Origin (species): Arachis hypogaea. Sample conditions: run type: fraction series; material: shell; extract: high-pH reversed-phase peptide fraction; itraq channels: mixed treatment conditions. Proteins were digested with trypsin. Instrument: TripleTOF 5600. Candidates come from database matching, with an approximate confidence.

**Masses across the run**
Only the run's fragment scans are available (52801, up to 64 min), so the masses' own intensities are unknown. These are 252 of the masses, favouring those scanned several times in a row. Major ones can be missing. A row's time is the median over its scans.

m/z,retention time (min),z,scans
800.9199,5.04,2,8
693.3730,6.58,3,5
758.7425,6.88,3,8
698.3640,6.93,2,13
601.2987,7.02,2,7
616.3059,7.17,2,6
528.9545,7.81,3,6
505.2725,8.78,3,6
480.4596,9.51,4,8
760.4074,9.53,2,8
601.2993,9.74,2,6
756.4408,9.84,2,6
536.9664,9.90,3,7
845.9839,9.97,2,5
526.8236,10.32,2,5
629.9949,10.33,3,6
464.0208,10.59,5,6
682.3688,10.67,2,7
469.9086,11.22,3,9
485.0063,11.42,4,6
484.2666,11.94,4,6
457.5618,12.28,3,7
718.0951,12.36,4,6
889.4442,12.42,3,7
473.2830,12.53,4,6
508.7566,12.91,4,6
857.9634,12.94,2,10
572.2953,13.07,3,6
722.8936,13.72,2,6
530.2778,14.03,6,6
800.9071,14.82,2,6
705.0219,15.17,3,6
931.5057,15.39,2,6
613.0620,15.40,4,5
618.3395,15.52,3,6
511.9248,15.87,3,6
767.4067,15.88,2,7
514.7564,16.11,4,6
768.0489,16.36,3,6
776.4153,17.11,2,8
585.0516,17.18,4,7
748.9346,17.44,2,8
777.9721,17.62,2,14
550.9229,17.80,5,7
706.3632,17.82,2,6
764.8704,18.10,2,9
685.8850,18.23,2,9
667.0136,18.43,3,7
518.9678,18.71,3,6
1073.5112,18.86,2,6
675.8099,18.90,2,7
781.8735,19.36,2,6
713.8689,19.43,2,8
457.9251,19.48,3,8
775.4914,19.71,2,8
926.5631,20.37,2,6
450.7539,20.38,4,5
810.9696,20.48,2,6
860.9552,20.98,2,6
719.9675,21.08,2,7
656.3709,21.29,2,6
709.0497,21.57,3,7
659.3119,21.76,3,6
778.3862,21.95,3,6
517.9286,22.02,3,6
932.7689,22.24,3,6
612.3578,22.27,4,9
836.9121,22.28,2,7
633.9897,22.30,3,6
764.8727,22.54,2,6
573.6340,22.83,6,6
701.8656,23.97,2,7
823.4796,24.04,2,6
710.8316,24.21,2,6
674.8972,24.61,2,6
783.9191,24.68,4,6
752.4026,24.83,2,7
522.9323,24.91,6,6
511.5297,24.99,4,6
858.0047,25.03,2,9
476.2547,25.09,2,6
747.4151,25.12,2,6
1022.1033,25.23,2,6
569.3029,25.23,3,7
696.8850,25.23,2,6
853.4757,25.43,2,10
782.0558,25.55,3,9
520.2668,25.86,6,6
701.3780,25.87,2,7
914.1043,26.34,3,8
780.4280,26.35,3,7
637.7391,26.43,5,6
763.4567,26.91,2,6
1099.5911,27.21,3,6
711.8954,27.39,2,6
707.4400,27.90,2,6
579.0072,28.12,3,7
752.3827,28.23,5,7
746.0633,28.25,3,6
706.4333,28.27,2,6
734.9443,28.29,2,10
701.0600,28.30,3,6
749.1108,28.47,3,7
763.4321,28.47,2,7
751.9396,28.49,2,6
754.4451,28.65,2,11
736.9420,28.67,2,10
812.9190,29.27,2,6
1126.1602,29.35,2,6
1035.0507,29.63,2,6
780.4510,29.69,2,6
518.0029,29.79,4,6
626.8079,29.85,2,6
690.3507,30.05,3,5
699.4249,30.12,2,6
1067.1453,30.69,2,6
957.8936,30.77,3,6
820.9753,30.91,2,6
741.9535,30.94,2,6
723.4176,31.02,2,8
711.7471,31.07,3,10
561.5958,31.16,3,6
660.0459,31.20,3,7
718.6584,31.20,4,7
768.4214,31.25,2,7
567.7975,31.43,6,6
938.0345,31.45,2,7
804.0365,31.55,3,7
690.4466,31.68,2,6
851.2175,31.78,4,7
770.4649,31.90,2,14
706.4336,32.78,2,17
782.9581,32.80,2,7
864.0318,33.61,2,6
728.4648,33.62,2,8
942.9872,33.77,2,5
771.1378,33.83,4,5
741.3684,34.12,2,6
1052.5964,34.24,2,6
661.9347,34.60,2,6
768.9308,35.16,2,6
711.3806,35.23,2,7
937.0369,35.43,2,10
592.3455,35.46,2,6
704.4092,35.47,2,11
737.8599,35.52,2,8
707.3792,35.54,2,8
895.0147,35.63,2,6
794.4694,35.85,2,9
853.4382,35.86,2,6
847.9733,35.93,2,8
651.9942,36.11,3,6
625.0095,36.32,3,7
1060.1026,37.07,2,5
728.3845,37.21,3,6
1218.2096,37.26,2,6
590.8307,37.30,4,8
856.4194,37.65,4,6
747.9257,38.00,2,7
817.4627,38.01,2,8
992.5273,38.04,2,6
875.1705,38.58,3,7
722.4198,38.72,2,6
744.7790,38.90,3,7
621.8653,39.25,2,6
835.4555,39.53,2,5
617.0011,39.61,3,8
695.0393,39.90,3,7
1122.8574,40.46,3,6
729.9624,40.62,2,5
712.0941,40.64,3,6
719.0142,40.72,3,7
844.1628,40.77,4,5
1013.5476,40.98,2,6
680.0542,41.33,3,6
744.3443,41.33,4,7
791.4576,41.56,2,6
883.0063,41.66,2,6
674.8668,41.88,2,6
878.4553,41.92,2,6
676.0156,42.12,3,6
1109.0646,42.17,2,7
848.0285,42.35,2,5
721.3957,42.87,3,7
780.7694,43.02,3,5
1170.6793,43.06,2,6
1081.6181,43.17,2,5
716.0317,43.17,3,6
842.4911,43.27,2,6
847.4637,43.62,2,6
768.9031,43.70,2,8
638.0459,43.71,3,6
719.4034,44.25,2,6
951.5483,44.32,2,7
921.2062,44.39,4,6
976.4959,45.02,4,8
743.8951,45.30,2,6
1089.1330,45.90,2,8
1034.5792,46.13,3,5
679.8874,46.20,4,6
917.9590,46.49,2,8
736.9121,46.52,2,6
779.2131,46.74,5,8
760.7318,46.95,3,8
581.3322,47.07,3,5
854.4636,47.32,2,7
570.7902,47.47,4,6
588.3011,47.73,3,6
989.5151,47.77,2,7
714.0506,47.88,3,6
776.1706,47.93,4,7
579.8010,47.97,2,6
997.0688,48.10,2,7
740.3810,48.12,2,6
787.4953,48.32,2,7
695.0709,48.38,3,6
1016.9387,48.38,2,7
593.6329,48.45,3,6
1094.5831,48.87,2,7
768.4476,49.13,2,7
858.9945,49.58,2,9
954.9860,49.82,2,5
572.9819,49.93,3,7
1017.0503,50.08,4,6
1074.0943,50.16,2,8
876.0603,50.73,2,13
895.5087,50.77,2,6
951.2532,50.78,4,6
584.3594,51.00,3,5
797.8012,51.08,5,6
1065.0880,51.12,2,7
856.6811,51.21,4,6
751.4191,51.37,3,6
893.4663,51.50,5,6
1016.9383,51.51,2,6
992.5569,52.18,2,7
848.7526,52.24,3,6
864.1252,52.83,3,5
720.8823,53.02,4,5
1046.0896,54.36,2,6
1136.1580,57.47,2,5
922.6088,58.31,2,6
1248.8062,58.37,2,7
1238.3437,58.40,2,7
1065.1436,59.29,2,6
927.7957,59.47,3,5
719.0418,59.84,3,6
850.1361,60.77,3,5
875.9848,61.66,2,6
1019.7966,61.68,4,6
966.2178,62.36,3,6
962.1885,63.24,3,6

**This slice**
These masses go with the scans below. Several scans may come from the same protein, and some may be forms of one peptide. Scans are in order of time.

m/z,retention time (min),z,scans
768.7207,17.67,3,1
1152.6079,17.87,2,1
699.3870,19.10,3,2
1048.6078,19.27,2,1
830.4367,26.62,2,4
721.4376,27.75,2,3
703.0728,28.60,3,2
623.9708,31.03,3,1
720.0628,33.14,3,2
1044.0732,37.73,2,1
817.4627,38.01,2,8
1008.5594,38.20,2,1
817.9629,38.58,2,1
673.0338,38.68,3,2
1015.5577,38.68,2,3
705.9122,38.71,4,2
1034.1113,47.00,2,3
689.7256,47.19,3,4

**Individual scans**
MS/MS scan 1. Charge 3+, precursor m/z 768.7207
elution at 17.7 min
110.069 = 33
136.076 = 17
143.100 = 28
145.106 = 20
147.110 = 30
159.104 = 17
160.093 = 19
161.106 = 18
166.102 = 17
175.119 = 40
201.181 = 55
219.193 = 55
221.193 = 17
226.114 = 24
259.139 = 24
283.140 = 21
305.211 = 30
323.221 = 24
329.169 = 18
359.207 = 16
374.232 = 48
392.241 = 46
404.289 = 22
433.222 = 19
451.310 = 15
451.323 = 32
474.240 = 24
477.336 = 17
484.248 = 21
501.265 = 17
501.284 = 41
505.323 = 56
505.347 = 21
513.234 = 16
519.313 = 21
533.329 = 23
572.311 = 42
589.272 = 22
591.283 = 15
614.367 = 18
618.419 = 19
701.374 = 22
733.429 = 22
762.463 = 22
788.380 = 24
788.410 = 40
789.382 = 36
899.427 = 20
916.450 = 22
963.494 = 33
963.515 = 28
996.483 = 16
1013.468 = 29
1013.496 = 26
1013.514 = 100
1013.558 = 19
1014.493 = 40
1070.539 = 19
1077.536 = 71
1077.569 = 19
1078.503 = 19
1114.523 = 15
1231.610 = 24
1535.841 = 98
Fragment assignments:
  175.119 y1
  259.139 y2-17
  305.211 tag ion
  392.241 b1
  477.336 a2
  484.248 y5-17
  501.284 y5
  505.323 b2
  572.311 y6
  618.419 b3
  733.429 b4
  788.380 y8
  899.427 y9-17
  916.450 y9
  963.494 b6
  996.483 y10-17
  1013.496 y10
  1077.536 b7
Leading candidate: [+304.2054]-SIIDDDNITPQSEAPGATR
Confidence in the match: near certain, 99%
From: Uncharacterized protein (Ahy_A01g004211, A0A445EVJ1)

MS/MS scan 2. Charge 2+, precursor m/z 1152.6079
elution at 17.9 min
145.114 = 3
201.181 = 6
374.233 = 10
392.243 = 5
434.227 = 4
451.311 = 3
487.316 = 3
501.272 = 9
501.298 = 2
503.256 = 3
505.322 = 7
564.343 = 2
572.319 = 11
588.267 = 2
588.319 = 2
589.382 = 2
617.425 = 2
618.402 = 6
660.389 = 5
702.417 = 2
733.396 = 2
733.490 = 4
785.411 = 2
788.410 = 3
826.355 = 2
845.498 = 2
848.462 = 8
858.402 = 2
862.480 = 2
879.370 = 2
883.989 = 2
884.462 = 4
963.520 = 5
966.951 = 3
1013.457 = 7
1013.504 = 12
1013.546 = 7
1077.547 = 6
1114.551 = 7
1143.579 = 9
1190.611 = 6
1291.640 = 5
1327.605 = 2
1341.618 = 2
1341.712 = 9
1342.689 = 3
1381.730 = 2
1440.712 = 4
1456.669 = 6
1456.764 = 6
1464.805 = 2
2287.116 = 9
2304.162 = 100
Same neutral mass as scan 1, at another charge and at about the same time. The peaks in common include scan 1's b1, b2, b7, y5, y6 and y10.
Fragment assignments:
  392.243 b1
  487.316 b2-18
  501.272 y5
  505.322 b2
  572.319 y6
  618.402 b3
  848.462 b5
  1013.504 y10
  1077.547 b7
  1114.551 y11
  1143.579 precursor-18(2+)
  1190.611 b8
  2304.162 precursor
Leading candidate: [+304.2054]-SIIDDDNITPQSEAPGATR
Confidence in the match: near certain, 99%
From: Uncharacterized protein (Ahy_A01g004211, A0A445EVJ1)

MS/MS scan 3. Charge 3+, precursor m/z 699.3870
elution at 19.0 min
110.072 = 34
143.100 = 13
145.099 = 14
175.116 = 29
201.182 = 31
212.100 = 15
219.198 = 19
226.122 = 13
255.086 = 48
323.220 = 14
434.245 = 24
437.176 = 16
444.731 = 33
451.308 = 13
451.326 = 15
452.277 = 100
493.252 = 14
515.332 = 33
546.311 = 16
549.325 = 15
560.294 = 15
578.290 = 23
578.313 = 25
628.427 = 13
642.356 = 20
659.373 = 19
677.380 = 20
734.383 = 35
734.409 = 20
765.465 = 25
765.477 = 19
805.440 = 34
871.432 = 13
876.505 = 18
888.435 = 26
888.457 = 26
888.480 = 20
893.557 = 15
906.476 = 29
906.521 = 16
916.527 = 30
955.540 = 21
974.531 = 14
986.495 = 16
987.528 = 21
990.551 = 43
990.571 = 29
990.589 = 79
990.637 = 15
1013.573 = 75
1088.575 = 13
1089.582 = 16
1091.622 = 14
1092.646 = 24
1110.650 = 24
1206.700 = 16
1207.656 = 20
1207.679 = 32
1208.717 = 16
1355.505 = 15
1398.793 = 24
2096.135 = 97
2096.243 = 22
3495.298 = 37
Fragment assignments:
  110.072 immonium H
  175.116 y1
  515.332 y4
  546.311 y9(2+)
  560.294 b3-18
  578.313 b3
  628.427 y5
  659.373 b4-18
  677.380 b4
  734.409 b5
  765.477 y6
  805.440 b6
  876.505 y7-17
  888.480 b7-18
  906.476 b7
  987.528 b8-18
  990.589 y8
  1088.575 b9-18
  1089.582 b9-18 M+1
  1091.622 y9
Leading candidate: [+304.2054]-EGSVGATVTPQHLILNR
Confidence in the match: near certain, 99%
From: Dihydroorotase, mitochondrial (Ahy_B08g090209, A0A444XZQ7)

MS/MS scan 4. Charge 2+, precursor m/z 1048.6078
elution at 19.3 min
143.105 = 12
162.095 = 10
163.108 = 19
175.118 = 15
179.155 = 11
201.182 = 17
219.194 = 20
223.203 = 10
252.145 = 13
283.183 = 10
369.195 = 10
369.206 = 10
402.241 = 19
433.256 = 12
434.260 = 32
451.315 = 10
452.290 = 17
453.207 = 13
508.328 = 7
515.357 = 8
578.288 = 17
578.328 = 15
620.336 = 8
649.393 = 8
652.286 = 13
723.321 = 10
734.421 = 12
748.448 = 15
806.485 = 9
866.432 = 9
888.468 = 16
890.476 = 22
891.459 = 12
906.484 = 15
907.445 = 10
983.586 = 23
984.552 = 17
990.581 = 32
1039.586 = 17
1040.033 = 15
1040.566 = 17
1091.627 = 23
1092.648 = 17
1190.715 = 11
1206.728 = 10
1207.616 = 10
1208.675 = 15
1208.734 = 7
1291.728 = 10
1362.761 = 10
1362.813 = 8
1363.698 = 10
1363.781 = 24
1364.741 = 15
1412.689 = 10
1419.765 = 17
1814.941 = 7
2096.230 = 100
The same neutral mass as scan 3, in a different charge state and at about the same time. Shared peaks include that scan's b7, y1, y8 and y9.
Fragment assignments:
  175.118 y1
  402.241 y3
  434.260 b1
  748.448 y6-17
  888.468 b7-18
  906.484 b7
  990.581 y8
  1039.586 precursor-18(2+)
  1091.627 y9
  1190.715 y10
  1291.728 y11
  1362.761 y12
Leading candidate: [+304.2054]-EGSVGATVTPQHLILNR
Confidence in the match: near certain, 99%
From: Dihydroorotase, mitochondrial (Ahy_B08g090209, A0A444XZQ7)

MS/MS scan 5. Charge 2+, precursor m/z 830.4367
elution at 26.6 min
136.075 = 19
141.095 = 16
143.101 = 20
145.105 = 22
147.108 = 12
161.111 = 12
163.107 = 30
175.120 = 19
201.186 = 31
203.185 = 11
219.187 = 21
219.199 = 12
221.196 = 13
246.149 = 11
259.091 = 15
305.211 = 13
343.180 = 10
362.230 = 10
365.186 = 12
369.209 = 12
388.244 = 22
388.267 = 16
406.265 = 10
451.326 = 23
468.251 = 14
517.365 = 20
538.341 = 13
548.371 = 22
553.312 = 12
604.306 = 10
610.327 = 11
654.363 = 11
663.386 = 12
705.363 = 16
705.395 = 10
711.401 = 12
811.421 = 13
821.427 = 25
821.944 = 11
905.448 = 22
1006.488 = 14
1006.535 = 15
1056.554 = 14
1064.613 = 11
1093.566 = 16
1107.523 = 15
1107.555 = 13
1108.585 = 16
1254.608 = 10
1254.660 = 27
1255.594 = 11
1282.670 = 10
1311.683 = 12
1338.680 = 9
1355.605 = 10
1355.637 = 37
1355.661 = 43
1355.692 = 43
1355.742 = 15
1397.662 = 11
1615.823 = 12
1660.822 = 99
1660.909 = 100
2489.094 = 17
Fragment assignments:
  175.120 y1
  305.211 tag ion
  406.265 b1
  705.363 y6
  821.427 precursor-18(2+)
  905.448 y8
  1006.488 y9
  1056.554 b7
  1107.555 y10
  1254.608 y11
  1282.670 b9-18
Leading candidate: [+304.2054]-TFTTAETMLNAR
Confidence in the match: very likely, 90%
From: Glucose-6-phosphate isomerase (Ahy_B10g105390, A0A444X813)

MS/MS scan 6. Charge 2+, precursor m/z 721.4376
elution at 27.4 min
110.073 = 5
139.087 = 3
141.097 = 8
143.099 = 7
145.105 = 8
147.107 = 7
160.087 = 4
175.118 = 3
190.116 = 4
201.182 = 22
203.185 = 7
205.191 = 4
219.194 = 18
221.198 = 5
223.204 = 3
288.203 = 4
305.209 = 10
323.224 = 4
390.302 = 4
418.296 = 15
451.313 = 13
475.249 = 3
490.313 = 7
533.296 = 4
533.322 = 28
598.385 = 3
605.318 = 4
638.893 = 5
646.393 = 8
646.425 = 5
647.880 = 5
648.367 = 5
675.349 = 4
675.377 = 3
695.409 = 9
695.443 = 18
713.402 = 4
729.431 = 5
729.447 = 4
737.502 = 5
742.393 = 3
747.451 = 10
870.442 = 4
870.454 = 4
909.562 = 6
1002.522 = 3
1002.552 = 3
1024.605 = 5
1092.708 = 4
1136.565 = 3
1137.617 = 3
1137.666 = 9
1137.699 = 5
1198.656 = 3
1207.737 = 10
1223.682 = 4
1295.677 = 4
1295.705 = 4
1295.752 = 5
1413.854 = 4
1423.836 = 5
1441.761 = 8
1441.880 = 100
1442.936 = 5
Fragment assignments:
  390.302 a1
  418.296 b1
  451.313 y1
  533.322 b2
  598.385 y2
  695.443 y3
  729.447 b4-18
  747.451 b4
  909.562 y5
  1024.605 y6
  1441.880 precursor
Leading candidate: [+304.2054]-IDLTPFK[+304.2054]
Confidence in the match: near certain, 99%
From: Plastid lipid-associated protein/fibrillin conserved domain-containing protein (Ahy_A04g021162, A0A445DJV5)

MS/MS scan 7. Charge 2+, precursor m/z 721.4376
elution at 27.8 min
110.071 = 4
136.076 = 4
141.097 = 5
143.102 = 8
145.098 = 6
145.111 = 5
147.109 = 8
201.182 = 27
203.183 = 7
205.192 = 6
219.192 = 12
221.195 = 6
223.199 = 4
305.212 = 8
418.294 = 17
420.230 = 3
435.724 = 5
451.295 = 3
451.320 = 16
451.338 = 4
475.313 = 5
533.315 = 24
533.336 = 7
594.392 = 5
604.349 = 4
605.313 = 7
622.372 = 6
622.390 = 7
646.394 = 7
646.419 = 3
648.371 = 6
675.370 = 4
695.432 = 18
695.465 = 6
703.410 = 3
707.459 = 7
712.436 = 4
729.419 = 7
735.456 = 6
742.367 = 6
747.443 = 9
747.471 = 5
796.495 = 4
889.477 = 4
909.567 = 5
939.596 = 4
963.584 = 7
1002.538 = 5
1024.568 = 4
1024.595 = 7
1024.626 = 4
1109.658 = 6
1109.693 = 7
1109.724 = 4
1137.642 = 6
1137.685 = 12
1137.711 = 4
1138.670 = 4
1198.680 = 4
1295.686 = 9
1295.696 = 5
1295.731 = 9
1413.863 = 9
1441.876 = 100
Same precursor as scan 6 and at about the same time. The peaks in common include scan 6's b1, b2, b4, y1, y3, y5 and y6.
Fragment assignments:
  305.212 tag ion
  418.294 b1
  451.320 y1
  533.315 b2
  646.419 b3
  695.432 y3
  712.436 precursor-18(2+)
  747.443 b4
  796.495 y4
  909.567 y5
  1024.595 y6
  1441.876 precursor
Leading candidate: [+304.2054]-IDLTPFK[+304.2054]
Confidence in the match: near certain, 98%
From: Plastid lipid-associated protein/fibrillin conserved domain-containing protein (Ahy_A04g021162, A0A445DJV5)

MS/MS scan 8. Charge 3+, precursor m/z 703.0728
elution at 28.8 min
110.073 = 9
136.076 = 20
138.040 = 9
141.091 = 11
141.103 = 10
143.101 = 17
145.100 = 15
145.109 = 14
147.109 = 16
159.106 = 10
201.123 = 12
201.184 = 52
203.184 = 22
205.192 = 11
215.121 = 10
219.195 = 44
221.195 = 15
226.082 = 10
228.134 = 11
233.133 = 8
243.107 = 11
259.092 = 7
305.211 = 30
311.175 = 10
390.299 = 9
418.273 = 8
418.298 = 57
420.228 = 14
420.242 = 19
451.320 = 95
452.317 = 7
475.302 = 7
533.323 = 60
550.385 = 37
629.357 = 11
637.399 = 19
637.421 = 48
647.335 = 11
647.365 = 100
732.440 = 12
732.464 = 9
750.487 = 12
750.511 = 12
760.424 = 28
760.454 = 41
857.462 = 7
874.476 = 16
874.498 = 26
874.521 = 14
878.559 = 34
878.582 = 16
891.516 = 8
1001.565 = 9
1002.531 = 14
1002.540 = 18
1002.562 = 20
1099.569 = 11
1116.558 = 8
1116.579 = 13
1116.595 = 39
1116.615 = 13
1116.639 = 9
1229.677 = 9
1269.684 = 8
Fragment assignments:
  201.123 LS internal
  228.134 NL internal
  305.211 tag ion
  390.299 a1
  418.298 b1
  451.320 y1
  533.323 b2
  550.385 y2
  629.357 b3-18
  637.421 y3
  647.365 b3
  750.511 y4
  760.454 b4
  857.462 b5-17
  874.498 b5
  878.559 y6
  1002.562 b6
  1099.569 b7-17
  1116.595 b7
  1229.677 b8
  1269.684 b9-17
Leading candidate: [+304.2054]-IDNLNQNIGALSVK[+304.2054]
Confidence in the match: near certain, 99%
From: SWIM-type domain-containing protein (Ahy_A04g017250, A0A445DAI2)

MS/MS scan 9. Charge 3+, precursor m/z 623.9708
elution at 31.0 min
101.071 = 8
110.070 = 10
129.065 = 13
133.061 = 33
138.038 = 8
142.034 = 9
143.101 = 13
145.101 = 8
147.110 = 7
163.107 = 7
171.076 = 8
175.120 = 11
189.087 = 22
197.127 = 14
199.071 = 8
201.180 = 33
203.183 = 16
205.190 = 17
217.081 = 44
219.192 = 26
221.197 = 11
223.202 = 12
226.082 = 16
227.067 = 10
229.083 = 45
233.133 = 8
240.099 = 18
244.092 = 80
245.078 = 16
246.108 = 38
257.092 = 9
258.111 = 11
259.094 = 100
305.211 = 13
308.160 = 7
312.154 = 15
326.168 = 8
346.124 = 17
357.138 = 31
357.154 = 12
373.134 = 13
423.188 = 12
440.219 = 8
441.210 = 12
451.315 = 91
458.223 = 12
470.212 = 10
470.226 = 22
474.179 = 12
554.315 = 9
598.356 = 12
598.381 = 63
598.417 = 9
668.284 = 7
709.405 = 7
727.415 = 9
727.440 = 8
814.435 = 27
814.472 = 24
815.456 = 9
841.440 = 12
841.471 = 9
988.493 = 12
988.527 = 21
Fragment assignments:
  101.071 immonium Q
  229.083 b2
  305.211 tag ion
  346.124 TDE internal
  357.138 b3
  373.134 DEQ internal
  451.315 y1
  458.223 DQLT internal
  470.226 b4
  598.381 y2
  668.284 b6-18
  709.405 y3-18
  727.440 y3
  814.472 y4
Leading candidate: [+42.0106]-ADQLTDEQISEFK[+304.2054]
Confidence in the match: near certain, 99%
From: EF-hand domain-containing protein (Ahy_B06g083742, A0A444YQB9)

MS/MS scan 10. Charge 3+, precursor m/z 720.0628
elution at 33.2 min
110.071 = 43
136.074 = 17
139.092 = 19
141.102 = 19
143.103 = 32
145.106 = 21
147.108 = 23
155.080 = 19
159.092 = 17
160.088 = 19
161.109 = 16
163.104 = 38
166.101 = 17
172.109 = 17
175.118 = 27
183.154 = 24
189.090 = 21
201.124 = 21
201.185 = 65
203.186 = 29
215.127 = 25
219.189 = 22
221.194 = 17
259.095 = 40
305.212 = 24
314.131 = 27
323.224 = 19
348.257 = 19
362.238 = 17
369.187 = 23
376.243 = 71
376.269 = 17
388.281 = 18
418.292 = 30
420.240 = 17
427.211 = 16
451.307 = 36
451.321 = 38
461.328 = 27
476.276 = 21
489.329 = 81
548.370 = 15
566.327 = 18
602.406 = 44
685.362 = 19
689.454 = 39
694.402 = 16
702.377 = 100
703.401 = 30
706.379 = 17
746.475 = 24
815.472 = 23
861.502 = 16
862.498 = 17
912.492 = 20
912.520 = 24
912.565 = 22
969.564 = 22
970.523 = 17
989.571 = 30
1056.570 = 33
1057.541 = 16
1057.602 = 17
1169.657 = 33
Fragment assignments:
  175.118 y1
  305.212 tag ion
  348.257 a1
  376.243 b1
  476.276 y4
  489.329 b2
  602.406 b3
  685.362 y6-17
  689.454 b4
  702.377 y6
  746.475 b5
  815.472 y7
  861.502 b6
  912.520 y8
  989.571 b7
  1056.570 y10
  1169.657 y11
Leading candidate: [+304.2054]-ALLSGN[+0.9840]QISGPIPESLTR
Confidence in the match: near certain, 98%
From: Leucine-rich repeat-containing N-terminal plant-type domain-containing protein (Ahy_A08g039096, A0A445BV85)

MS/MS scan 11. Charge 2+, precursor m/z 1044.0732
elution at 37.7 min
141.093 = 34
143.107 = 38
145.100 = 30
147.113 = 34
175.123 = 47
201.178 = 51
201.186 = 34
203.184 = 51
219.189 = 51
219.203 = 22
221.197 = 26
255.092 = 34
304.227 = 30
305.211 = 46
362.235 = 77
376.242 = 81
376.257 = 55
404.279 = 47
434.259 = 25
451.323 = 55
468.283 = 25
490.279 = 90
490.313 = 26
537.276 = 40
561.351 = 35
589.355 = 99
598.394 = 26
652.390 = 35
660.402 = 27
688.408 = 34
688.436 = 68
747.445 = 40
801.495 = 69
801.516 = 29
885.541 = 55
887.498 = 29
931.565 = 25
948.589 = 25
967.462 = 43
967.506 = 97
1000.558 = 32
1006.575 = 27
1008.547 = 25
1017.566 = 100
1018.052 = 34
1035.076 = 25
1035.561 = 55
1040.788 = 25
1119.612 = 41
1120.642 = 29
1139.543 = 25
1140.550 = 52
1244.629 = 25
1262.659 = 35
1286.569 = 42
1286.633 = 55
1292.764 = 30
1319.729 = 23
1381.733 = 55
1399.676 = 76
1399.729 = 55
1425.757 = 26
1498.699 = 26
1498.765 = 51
Fragment assignments:
  175.123 y1
  362.235 b1
  537.276 y4
  589.355 b3
  688.436 b4
  801.516 b5
  931.565 b6-17
  948.589 b6
  967.506 y8
  1035.076 precursor-18(2+)
  1035.561 precursor-17(2+)
  1120.642 b8
  1139.543 y10
  1286.633 y11
  1399.676 y12
  1498.765 y13
Leading candidate: [+304.2054]-GQVVLFGDSITEQSFR
Confidence in the match: very likely, 90%
From: SGNH hydrolase-type esterase domain-containing protein (Ahy_A01g001982, A0A445EQ54)

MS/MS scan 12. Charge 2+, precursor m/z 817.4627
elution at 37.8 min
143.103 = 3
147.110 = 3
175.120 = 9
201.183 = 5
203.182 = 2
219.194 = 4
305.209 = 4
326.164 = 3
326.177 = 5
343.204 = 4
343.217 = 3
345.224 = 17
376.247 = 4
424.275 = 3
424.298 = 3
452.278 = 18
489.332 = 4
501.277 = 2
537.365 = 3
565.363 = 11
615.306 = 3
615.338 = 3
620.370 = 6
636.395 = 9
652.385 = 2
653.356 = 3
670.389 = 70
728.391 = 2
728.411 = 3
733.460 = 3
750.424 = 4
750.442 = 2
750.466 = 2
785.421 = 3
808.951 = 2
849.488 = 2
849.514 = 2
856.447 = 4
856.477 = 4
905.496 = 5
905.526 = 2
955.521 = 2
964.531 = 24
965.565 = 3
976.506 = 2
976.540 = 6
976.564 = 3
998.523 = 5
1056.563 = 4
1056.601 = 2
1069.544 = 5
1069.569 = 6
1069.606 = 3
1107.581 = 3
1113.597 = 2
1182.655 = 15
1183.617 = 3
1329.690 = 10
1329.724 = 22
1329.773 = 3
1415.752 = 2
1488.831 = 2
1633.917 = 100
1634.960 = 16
Fragment assignments:
  175.120 y1
  345.224 y3
  452.278 b1
  537.365 a2
  565.363 b2
  636.395 b3
  652.385 y6-18
  653.356 y6-17
  670.389 y6
  750.442 b4
  785.421 y7
  808.951 precursor-17(2+)
  849.514 b5
  964.531 b6
  998.523 y9
  1069.569 y10
  1182.655 y11
  1633.917 precursor
Leading candidate: [+304.2054]-FLANVDPIDVAR
Confidence in the match: near certain, 99%
From: Glucose-6-phosphate isomerase (Ahy_B10g105390, A0A444X813)
Another precursor seems to contribute: [+304.2054]-AIMIGDAMETGTVQINSAPAR, charge 3, m/z 817.43; its peaks: b2 489.332, y5 501.277, b3 620.370, b4 733.460, b7 976.540, b8 1107.581, y11 1113.597

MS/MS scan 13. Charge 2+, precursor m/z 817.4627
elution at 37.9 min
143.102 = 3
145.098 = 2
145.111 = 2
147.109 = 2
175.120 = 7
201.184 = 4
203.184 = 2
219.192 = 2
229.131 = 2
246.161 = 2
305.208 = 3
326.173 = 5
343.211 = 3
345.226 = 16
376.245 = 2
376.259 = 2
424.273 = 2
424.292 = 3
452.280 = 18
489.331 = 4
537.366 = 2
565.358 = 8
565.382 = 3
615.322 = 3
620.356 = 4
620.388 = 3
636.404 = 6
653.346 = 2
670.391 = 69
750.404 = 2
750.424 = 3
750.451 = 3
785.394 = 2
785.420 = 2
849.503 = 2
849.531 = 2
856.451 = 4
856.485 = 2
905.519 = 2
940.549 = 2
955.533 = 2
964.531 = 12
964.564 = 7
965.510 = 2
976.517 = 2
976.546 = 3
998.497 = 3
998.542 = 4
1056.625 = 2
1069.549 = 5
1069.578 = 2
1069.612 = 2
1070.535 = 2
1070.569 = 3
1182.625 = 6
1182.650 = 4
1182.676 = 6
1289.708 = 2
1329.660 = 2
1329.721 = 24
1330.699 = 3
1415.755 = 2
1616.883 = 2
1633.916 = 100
The same precursor as scan 12 and at about the same time. Shared peaks include that scan's b6, y1, y3, y6, y7, y9, y10 and y11.
Fragment assignments:
  175.120 y1
  229.131 y2-17
  246.161 y2
  326.173 DPI internal
  345.226 y3
  424.292 a1
  452.280 b1
  537.366 a2
  565.358 b2
  636.404 b3
  670.391 y6
  750.451 b4
  785.420 y7
  849.503 b5
  964.531 b6
  998.542 y9
  1069.578 y10
  1182.650 y11
  1289.708 b9
Leading candidate: [+304.2054]-FLANVDPIDVAR
Confidence in the match: near certain, 99%
From: Glucose-6-phosphate isomerase (Ahy_B10g105390, A0A444X813)
Another precursor seems to contribute: [+304.2054]-AIMIGDAMETGTVQINSAPAR, charge 3, m/z 817.43; its peaks: y3 343.211, y6 615.322, y9 955.533, b7 976.546

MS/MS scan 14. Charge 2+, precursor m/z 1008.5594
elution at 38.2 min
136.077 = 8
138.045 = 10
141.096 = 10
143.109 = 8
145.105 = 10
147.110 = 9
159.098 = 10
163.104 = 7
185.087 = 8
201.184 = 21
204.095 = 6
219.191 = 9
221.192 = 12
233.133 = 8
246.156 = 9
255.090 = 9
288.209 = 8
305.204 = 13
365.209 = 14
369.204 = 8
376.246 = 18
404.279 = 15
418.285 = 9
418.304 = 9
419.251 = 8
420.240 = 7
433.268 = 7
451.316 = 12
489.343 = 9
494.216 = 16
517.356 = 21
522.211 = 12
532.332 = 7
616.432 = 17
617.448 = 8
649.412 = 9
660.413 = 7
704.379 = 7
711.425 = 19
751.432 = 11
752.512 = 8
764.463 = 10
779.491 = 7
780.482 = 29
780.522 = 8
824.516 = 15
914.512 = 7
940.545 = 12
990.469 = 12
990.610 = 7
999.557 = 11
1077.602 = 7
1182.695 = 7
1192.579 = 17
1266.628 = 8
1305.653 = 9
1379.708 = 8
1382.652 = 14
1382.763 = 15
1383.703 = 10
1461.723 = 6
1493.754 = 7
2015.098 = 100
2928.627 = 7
Fragment assignments:
  136.077 immonium Y
  376.246 b1
  451.316 y1
  711.425 y3
  751.432 b4
  824.516 y4
  999.557 precursor-18(2+)
  1192.579 b7
  1305.653 b8
  1493.754 y9
Leading candidate: [+304.2054]-AFLDYYDIPYK[+304.2054]
Confidence in the match: near certain, 99%
From: Prostaglandin E synthase 2 (Ahy_A07g034715, A0A445CCL8)

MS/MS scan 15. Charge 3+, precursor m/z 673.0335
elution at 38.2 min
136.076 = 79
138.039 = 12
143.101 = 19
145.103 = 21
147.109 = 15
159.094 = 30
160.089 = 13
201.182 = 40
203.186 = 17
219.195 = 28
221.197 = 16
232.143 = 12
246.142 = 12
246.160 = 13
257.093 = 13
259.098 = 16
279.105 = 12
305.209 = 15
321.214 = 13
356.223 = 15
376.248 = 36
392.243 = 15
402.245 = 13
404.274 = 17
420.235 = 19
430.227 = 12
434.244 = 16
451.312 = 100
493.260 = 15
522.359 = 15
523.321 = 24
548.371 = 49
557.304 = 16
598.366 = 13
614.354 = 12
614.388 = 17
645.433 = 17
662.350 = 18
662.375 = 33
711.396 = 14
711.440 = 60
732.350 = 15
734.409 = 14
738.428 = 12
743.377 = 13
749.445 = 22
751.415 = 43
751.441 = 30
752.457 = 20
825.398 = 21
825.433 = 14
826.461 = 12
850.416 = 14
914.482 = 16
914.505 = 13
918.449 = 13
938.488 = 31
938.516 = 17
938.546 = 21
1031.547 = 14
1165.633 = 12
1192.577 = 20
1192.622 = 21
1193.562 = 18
Fragment assignments:
  136.076 immonium Y
  356.223 y3(2+)
  376.248 b1
  451.312 y1
  523.321 b2
  614.388 y2
  711.440 y3
  751.441 b4
  914.482 b5
  1192.577 b7
Leading candidate: [+304.2054]-AFLDYYDIPYK[+304.2054] picked at isotope +1
Confidence in the match: near certain, 99%
From: Prostaglandin E synthase 2 (Ahy_A07g034715, A0A445CCL8)

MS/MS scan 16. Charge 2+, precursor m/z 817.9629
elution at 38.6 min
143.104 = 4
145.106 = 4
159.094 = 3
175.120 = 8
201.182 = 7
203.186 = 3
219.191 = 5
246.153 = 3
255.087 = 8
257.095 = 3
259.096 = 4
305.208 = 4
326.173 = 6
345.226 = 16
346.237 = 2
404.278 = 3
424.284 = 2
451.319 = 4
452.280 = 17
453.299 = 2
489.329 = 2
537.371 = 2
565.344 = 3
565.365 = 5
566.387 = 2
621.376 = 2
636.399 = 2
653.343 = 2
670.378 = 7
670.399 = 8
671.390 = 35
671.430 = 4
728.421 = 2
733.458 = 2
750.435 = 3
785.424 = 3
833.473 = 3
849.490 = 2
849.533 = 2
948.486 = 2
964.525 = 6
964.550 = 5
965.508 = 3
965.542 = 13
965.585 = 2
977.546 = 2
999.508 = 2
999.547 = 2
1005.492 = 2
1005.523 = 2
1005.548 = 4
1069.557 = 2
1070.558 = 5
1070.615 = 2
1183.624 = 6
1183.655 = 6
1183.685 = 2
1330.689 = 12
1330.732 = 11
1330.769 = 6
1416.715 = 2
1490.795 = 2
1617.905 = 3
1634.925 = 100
Fragment assignments:
  175.120 y1
  246.153 y2
  326.173 DPI internal
  345.226 y3
  424.284 a1
  452.280 b1
  537.371 a2
  565.365 b2
  636.399 b3
  670.378 y6
  785.424 y7
  833.473 b5-17
  948.486 b6-17
  965.508 b6
  999.508 y9
  1070.558 y10
  1183.624 y11
Leading candidate: [+304.2054]-FLAN[+0.9840]VDPIDVAR
Confidence in the match: toss-up, 45%
Other contenders: [+304.2054]-FLANVDPIDVAR picked at isotope +1 [long shot, 20%]
The extra dalton could be deamidation or an isotope peak.
From: Glucose-6-phosphate isomerase (Ahy_B10g105390, A0A444X813), if the peptide is right

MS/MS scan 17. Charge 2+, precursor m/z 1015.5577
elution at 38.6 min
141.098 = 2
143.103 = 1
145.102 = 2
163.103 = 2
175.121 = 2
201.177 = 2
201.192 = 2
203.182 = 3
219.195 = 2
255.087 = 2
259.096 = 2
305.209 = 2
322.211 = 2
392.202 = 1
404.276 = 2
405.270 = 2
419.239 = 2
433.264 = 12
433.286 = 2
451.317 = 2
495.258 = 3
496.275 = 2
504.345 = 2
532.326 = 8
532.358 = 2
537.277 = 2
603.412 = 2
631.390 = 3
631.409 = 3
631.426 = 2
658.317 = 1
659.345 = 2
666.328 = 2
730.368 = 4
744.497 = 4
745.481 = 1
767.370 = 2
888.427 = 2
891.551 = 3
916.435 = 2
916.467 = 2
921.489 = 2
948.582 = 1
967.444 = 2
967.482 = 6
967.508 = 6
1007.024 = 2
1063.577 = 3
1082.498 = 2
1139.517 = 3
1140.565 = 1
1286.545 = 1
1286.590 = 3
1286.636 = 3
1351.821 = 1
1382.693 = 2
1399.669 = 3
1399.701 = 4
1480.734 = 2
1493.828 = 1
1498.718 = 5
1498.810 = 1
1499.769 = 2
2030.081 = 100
Relative to scan 11, the neutral mass is about 57.03 Da lighter. Shared peaks include that scan's y1, y4 and y12. Moved by the same mass: scan 11's b4 to 631.409 (b3 here), b5 to 744.497 (b4 here), b6 to 891.551 (b5 here), y10 to 1082.498 (y9 here).
Fragment assignments:
  175.121 y1
  405.270 a1
  433.264 b1
  504.345 a2
  537.277 y4
  603.412 a3
  631.409 b3
  666.328 y5
  744.497 b4
  767.370 y6
  891.551 b5
  948.582 b6
  967.482 y8
  1007.024 precursor-17(2+)
  1082.498 y9
  1139.517 y10
  1286.590 y11
  1399.701 y12
  1480.734 y13-18
  1493.828 b11
  2030.081 precursor
Leading candidate: [+304.2054]-QVVLFGDSITEQSFR
Confidence in the match: near certain, 99%
From: SGNH hydrolase-type esterase domain-containing protein (Ahy_A01g001982, A0A445EQ54)

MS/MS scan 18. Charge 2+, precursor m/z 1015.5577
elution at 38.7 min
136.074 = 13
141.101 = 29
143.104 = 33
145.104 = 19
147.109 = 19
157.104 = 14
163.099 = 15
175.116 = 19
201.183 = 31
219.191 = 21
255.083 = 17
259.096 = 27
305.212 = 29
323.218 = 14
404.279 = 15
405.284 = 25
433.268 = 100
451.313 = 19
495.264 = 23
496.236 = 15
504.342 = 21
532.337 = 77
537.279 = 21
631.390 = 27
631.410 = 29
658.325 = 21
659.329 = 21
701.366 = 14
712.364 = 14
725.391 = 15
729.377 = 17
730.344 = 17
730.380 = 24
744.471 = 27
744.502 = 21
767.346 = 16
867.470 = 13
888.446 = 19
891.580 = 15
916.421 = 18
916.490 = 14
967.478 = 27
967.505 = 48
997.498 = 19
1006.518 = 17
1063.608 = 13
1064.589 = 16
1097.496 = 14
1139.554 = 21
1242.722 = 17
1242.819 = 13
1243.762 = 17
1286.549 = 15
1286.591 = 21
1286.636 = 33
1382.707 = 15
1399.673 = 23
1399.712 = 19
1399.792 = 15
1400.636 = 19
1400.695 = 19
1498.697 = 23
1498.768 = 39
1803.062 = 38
Same precursor as scan 17 and at about the same time. The peaks in common include scan 17's b1, b3, b4, y1, y4, y8, y11 and y12.
Fragment assignments:
  175.116 y1
  305.212 tag ion
  405.284 a1
  433.268 b1
  504.342 a2
  532.337 b2
  537.279 y4
  631.410 b3
  744.502 b4
  967.478 y8
  1063.608 b7
  1139.554 y10
  1286.591 y11
  1399.673 y12
  1498.768 y13
Leading candidate: [+304.2054]-QVVLFGDSITEQSFR
Confidence in the match: near certain, 99%
From: SGNH hydrolase-type esterase domain-containing protein (Ahy_A01g001982, A0A445EQ54)

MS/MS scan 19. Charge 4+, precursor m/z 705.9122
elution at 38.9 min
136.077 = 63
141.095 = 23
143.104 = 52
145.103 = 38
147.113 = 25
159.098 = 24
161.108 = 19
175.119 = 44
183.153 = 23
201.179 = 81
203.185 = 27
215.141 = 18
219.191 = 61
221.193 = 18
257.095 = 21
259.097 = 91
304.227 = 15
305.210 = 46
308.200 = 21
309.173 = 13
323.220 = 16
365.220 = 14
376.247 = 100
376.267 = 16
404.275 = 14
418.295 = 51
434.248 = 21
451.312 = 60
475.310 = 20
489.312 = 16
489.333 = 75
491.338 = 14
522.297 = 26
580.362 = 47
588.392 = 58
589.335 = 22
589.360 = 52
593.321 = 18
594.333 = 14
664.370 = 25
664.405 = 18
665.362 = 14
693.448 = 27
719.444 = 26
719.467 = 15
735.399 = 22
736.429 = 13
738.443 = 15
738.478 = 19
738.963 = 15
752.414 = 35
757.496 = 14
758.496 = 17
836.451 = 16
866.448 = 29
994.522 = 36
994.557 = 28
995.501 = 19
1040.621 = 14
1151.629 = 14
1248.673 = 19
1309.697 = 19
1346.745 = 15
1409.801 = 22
Fragment assignments:
  136.077 immonium Y
  175.119 y1
  305.210 tag ion
  376.247 b1
  489.333 b2
  522.297 y4
  588.392 b3
  664.370 y6
  719.444 b4
  735.399 y7
  738.478 b8(2+)
  836.451 y8
  994.557 y16-17(2+)
  1151.629 y11
  1248.673 y12
Leading candidate: [+304.2054]-AIVMPNLK[+304.2054]PPITTTAAALAYR
Confidence in the match: near certain, 99%
From: Dihydroorotase, mitochondrial (Ahy_B08g090209, A0A444XZQ7)

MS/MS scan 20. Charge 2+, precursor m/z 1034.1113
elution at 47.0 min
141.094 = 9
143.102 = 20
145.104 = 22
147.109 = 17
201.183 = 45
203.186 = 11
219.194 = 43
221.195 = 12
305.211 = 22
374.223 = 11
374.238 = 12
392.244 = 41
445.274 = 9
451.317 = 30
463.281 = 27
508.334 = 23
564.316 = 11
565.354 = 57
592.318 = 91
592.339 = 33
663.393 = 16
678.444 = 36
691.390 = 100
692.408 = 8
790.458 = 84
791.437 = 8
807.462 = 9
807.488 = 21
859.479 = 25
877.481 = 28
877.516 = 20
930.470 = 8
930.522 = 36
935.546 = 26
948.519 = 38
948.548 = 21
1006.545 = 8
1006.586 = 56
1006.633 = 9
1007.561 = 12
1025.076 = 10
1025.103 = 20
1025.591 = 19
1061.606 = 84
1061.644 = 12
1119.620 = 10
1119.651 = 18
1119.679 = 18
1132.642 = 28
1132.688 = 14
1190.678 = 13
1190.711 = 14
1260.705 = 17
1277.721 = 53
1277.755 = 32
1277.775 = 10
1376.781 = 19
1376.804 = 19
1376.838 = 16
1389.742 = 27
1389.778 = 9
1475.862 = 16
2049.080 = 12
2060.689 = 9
Fragment assignments:
  305.211 tag ion
  392.244 b1
  445.274 b2-18
  451.317 y1
  463.281 b2
  508.334 y2
  565.354 y3
  592.318 b3
  663.393 a4
  678.444 y4
  691.390 b4
  790.458 b5
  807.488 y5
  859.479 b6-18
  877.481 b6
  930.522 b7-18
  935.546 y6
  948.519 b7
  1006.586 y7
  1025.103 precursor-18(2+)
  1025.591 precursor-17(2+)
  1061.606 b8
  1119.679 y8
  1132.642 b9
  1190.711 y9
  1260.705 b10
  1277.721 y10
  1376.804 y11
  1389.742 b11
  1475.862 y12
Leading candidate: [+304.2054]-SAEVVSAIAQELGGK[+304.2054]
Confidence in the match: near certain, 99%
From: lactoylglutathione lyase (Ahy_A01g000788, A0A445EL39)

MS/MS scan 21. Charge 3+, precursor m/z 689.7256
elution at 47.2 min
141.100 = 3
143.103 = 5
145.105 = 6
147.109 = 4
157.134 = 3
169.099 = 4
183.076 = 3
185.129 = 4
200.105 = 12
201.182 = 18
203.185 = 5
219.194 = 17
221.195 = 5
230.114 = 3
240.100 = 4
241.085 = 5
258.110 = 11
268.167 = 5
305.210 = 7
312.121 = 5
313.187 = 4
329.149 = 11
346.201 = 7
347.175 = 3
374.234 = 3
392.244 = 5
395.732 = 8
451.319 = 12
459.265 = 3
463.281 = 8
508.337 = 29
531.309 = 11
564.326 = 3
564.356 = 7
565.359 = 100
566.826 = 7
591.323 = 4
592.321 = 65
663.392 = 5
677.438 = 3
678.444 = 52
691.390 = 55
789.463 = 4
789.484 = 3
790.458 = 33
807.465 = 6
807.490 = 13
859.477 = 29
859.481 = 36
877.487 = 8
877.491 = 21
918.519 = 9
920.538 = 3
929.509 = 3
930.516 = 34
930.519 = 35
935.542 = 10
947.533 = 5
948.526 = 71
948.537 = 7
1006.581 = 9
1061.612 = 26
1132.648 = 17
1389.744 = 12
Same neutral mass as scan 20, at another charge and at about the same time. The peaks in common include that scan's b11, y1, y2, y3, y4, y5, y6 and y7.
Fragment assignments:
  157.134 AI-28 internal
  185.129 AI internal
  230.114 QE-28 internal
  258.110 QE internal
  305.210 tag ion
  313.187 IAQ internal
  392.244 b1
  395.732 y5-17(2+)
  451.319 y1
  459.265 y6-18(2+)
  463.281 b2
  508.337 y2
  564.326 a3
  565.359 y3
  592.321 b3
  663.392 a4
  678.444 y4
  691.390 b4
  790.458 b5
  807.490 y5
  859.481 b6-18
  877.491 b6
  918.519 y6-17
  920.538 a7
  930.519 b7-18
  935.542 y6
  948.526 b7
  1006.581 y7
  1061.612 b8
  1132.648 b9
  1389.744 b11
Leading candidate: [+304.2054]-SAEVVSAIAQELGGK[+304.2054]
Confidence in the match: near certain, 99%
From: lactoylglutathione lyase (Ahy_A01g000788, A0A445EL39)

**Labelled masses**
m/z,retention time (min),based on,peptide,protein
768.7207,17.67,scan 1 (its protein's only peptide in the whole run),[+304.2054]-SIIDDDNITPQSEAPGATR,Uncharacterized protein (A0A445EVJ1) (rests on one peptide)
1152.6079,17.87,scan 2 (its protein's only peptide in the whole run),[+304.2054]-SIIDDDNITPQSEAPGATR,Uncharacterized protein (A0A445EVJ1) (rests on one peptide)
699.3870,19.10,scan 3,[+304.2054]-EGSVGATVTPQHLILNR,"Dihydroorotase, mitochondrial (A0A444XZQ7)"
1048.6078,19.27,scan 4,[+304.2054]-EGSVGATVTPQHLILNR,"Dihydroorotase, mitochondrial (A0A444XZQ7)"
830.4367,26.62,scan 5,[+304.2054]-TFTTAETMLNAR,Glucose-6-phosphate isomerase (A0A444X813)
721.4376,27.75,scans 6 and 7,[+304.2054]-IDLTPFK[+304.2054],Plastid lipid-associated protein/fibrillin conserved domain-containing protein (A0A445DJV5)
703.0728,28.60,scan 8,[+304.2054]-IDNLNQNIGALSVK[+304.2054],SWIM-type domain-containing protein (A0A445DAI2)
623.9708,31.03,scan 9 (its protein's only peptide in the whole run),[+42.0106]-ADQLTDEQISEFK[+304.2054],EF-hand domain-containing protein (A0A444YQB9) (rests on one peptide)
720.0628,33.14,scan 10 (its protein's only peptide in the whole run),[+304.2054]-ALLSGN[+0.9840]QISGPIPESLTR,Leucine-rich repeat-containing N-terminal plant-type domain-containing protein (A0A445BV85) (rests on one peptide)
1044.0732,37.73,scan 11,[+304.2054]-GQVVLFGDSITEQSFR,SGNH hydrolase-type esterase domain-containing protein (A0A445EQ54)
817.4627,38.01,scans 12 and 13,[+304.2054]-FLANVDPIDVAR,Glucose-6-phosphate isomerase (A0A444X813)
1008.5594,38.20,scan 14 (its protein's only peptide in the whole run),[+304.2054]-AFLDYYDIPYK[+304.2054],Prostaglandin E synthase 2 (A0A445CCL8) (rests on one peptide)
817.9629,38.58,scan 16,[+304.2054]-FLAN[+0.9840]VDPIDVAR (only a guess),"Glucose-6-phosphate isomerase (A0A444X813), if the peptide is right"
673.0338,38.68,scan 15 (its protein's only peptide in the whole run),[+304.2054]-AFLDYYDIPYK[+304.2054] picked at isotope +1,Prostaglandin E synthase 2 (A0A445CCL8) (rests on one peptide)
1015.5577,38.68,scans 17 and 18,[+304.2054]-QVVLFGDSITEQSFR,SGNH hydrolase-type esterase domain-containing protein (A0A445EQ54)
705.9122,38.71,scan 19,[+304.2054]-AIVMPNLK[+304.2054]PPITTTAAALAYR,"Dihydroorotase, mitochondrial (A0A444XZQ7)"
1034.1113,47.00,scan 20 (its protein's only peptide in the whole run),[+304.2054]-SAEVVSAIAQELGGK[+304.2054],lactoylglutathione lyase (A0A445EL39) (rests on one peptide)
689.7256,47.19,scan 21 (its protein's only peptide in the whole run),[+304.2054]-SAEVVSAIAQELGGK[+304.2054],lactoylglutathione lyase (A0A445EL39) (rests on one peptide)

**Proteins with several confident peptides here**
- Scans 3, 4 and 19: 2 peptides of Dihydroorotase, mitochondrial (Ahy_B08g090209, A0A444XZQ7). These scans cover residues 133-153 and 287-303 of its 444 residues.
- Scans 5, 12 and 13: 2 peptides of Glucose-6-phosphate isomerase (Ahy_B10g105390, A0A444X813). These scans cover residues 185-196 and 214-225 of its 568 residues. Scan 16 may belong here too.
- Scans 11, 17 and 18: 2 peptides of SGNH hydrolase-type esterase domain-containing protein (Ahy_A01g001982, A0A445EQ54). These scans cover residues 3-18 of its 271 residues.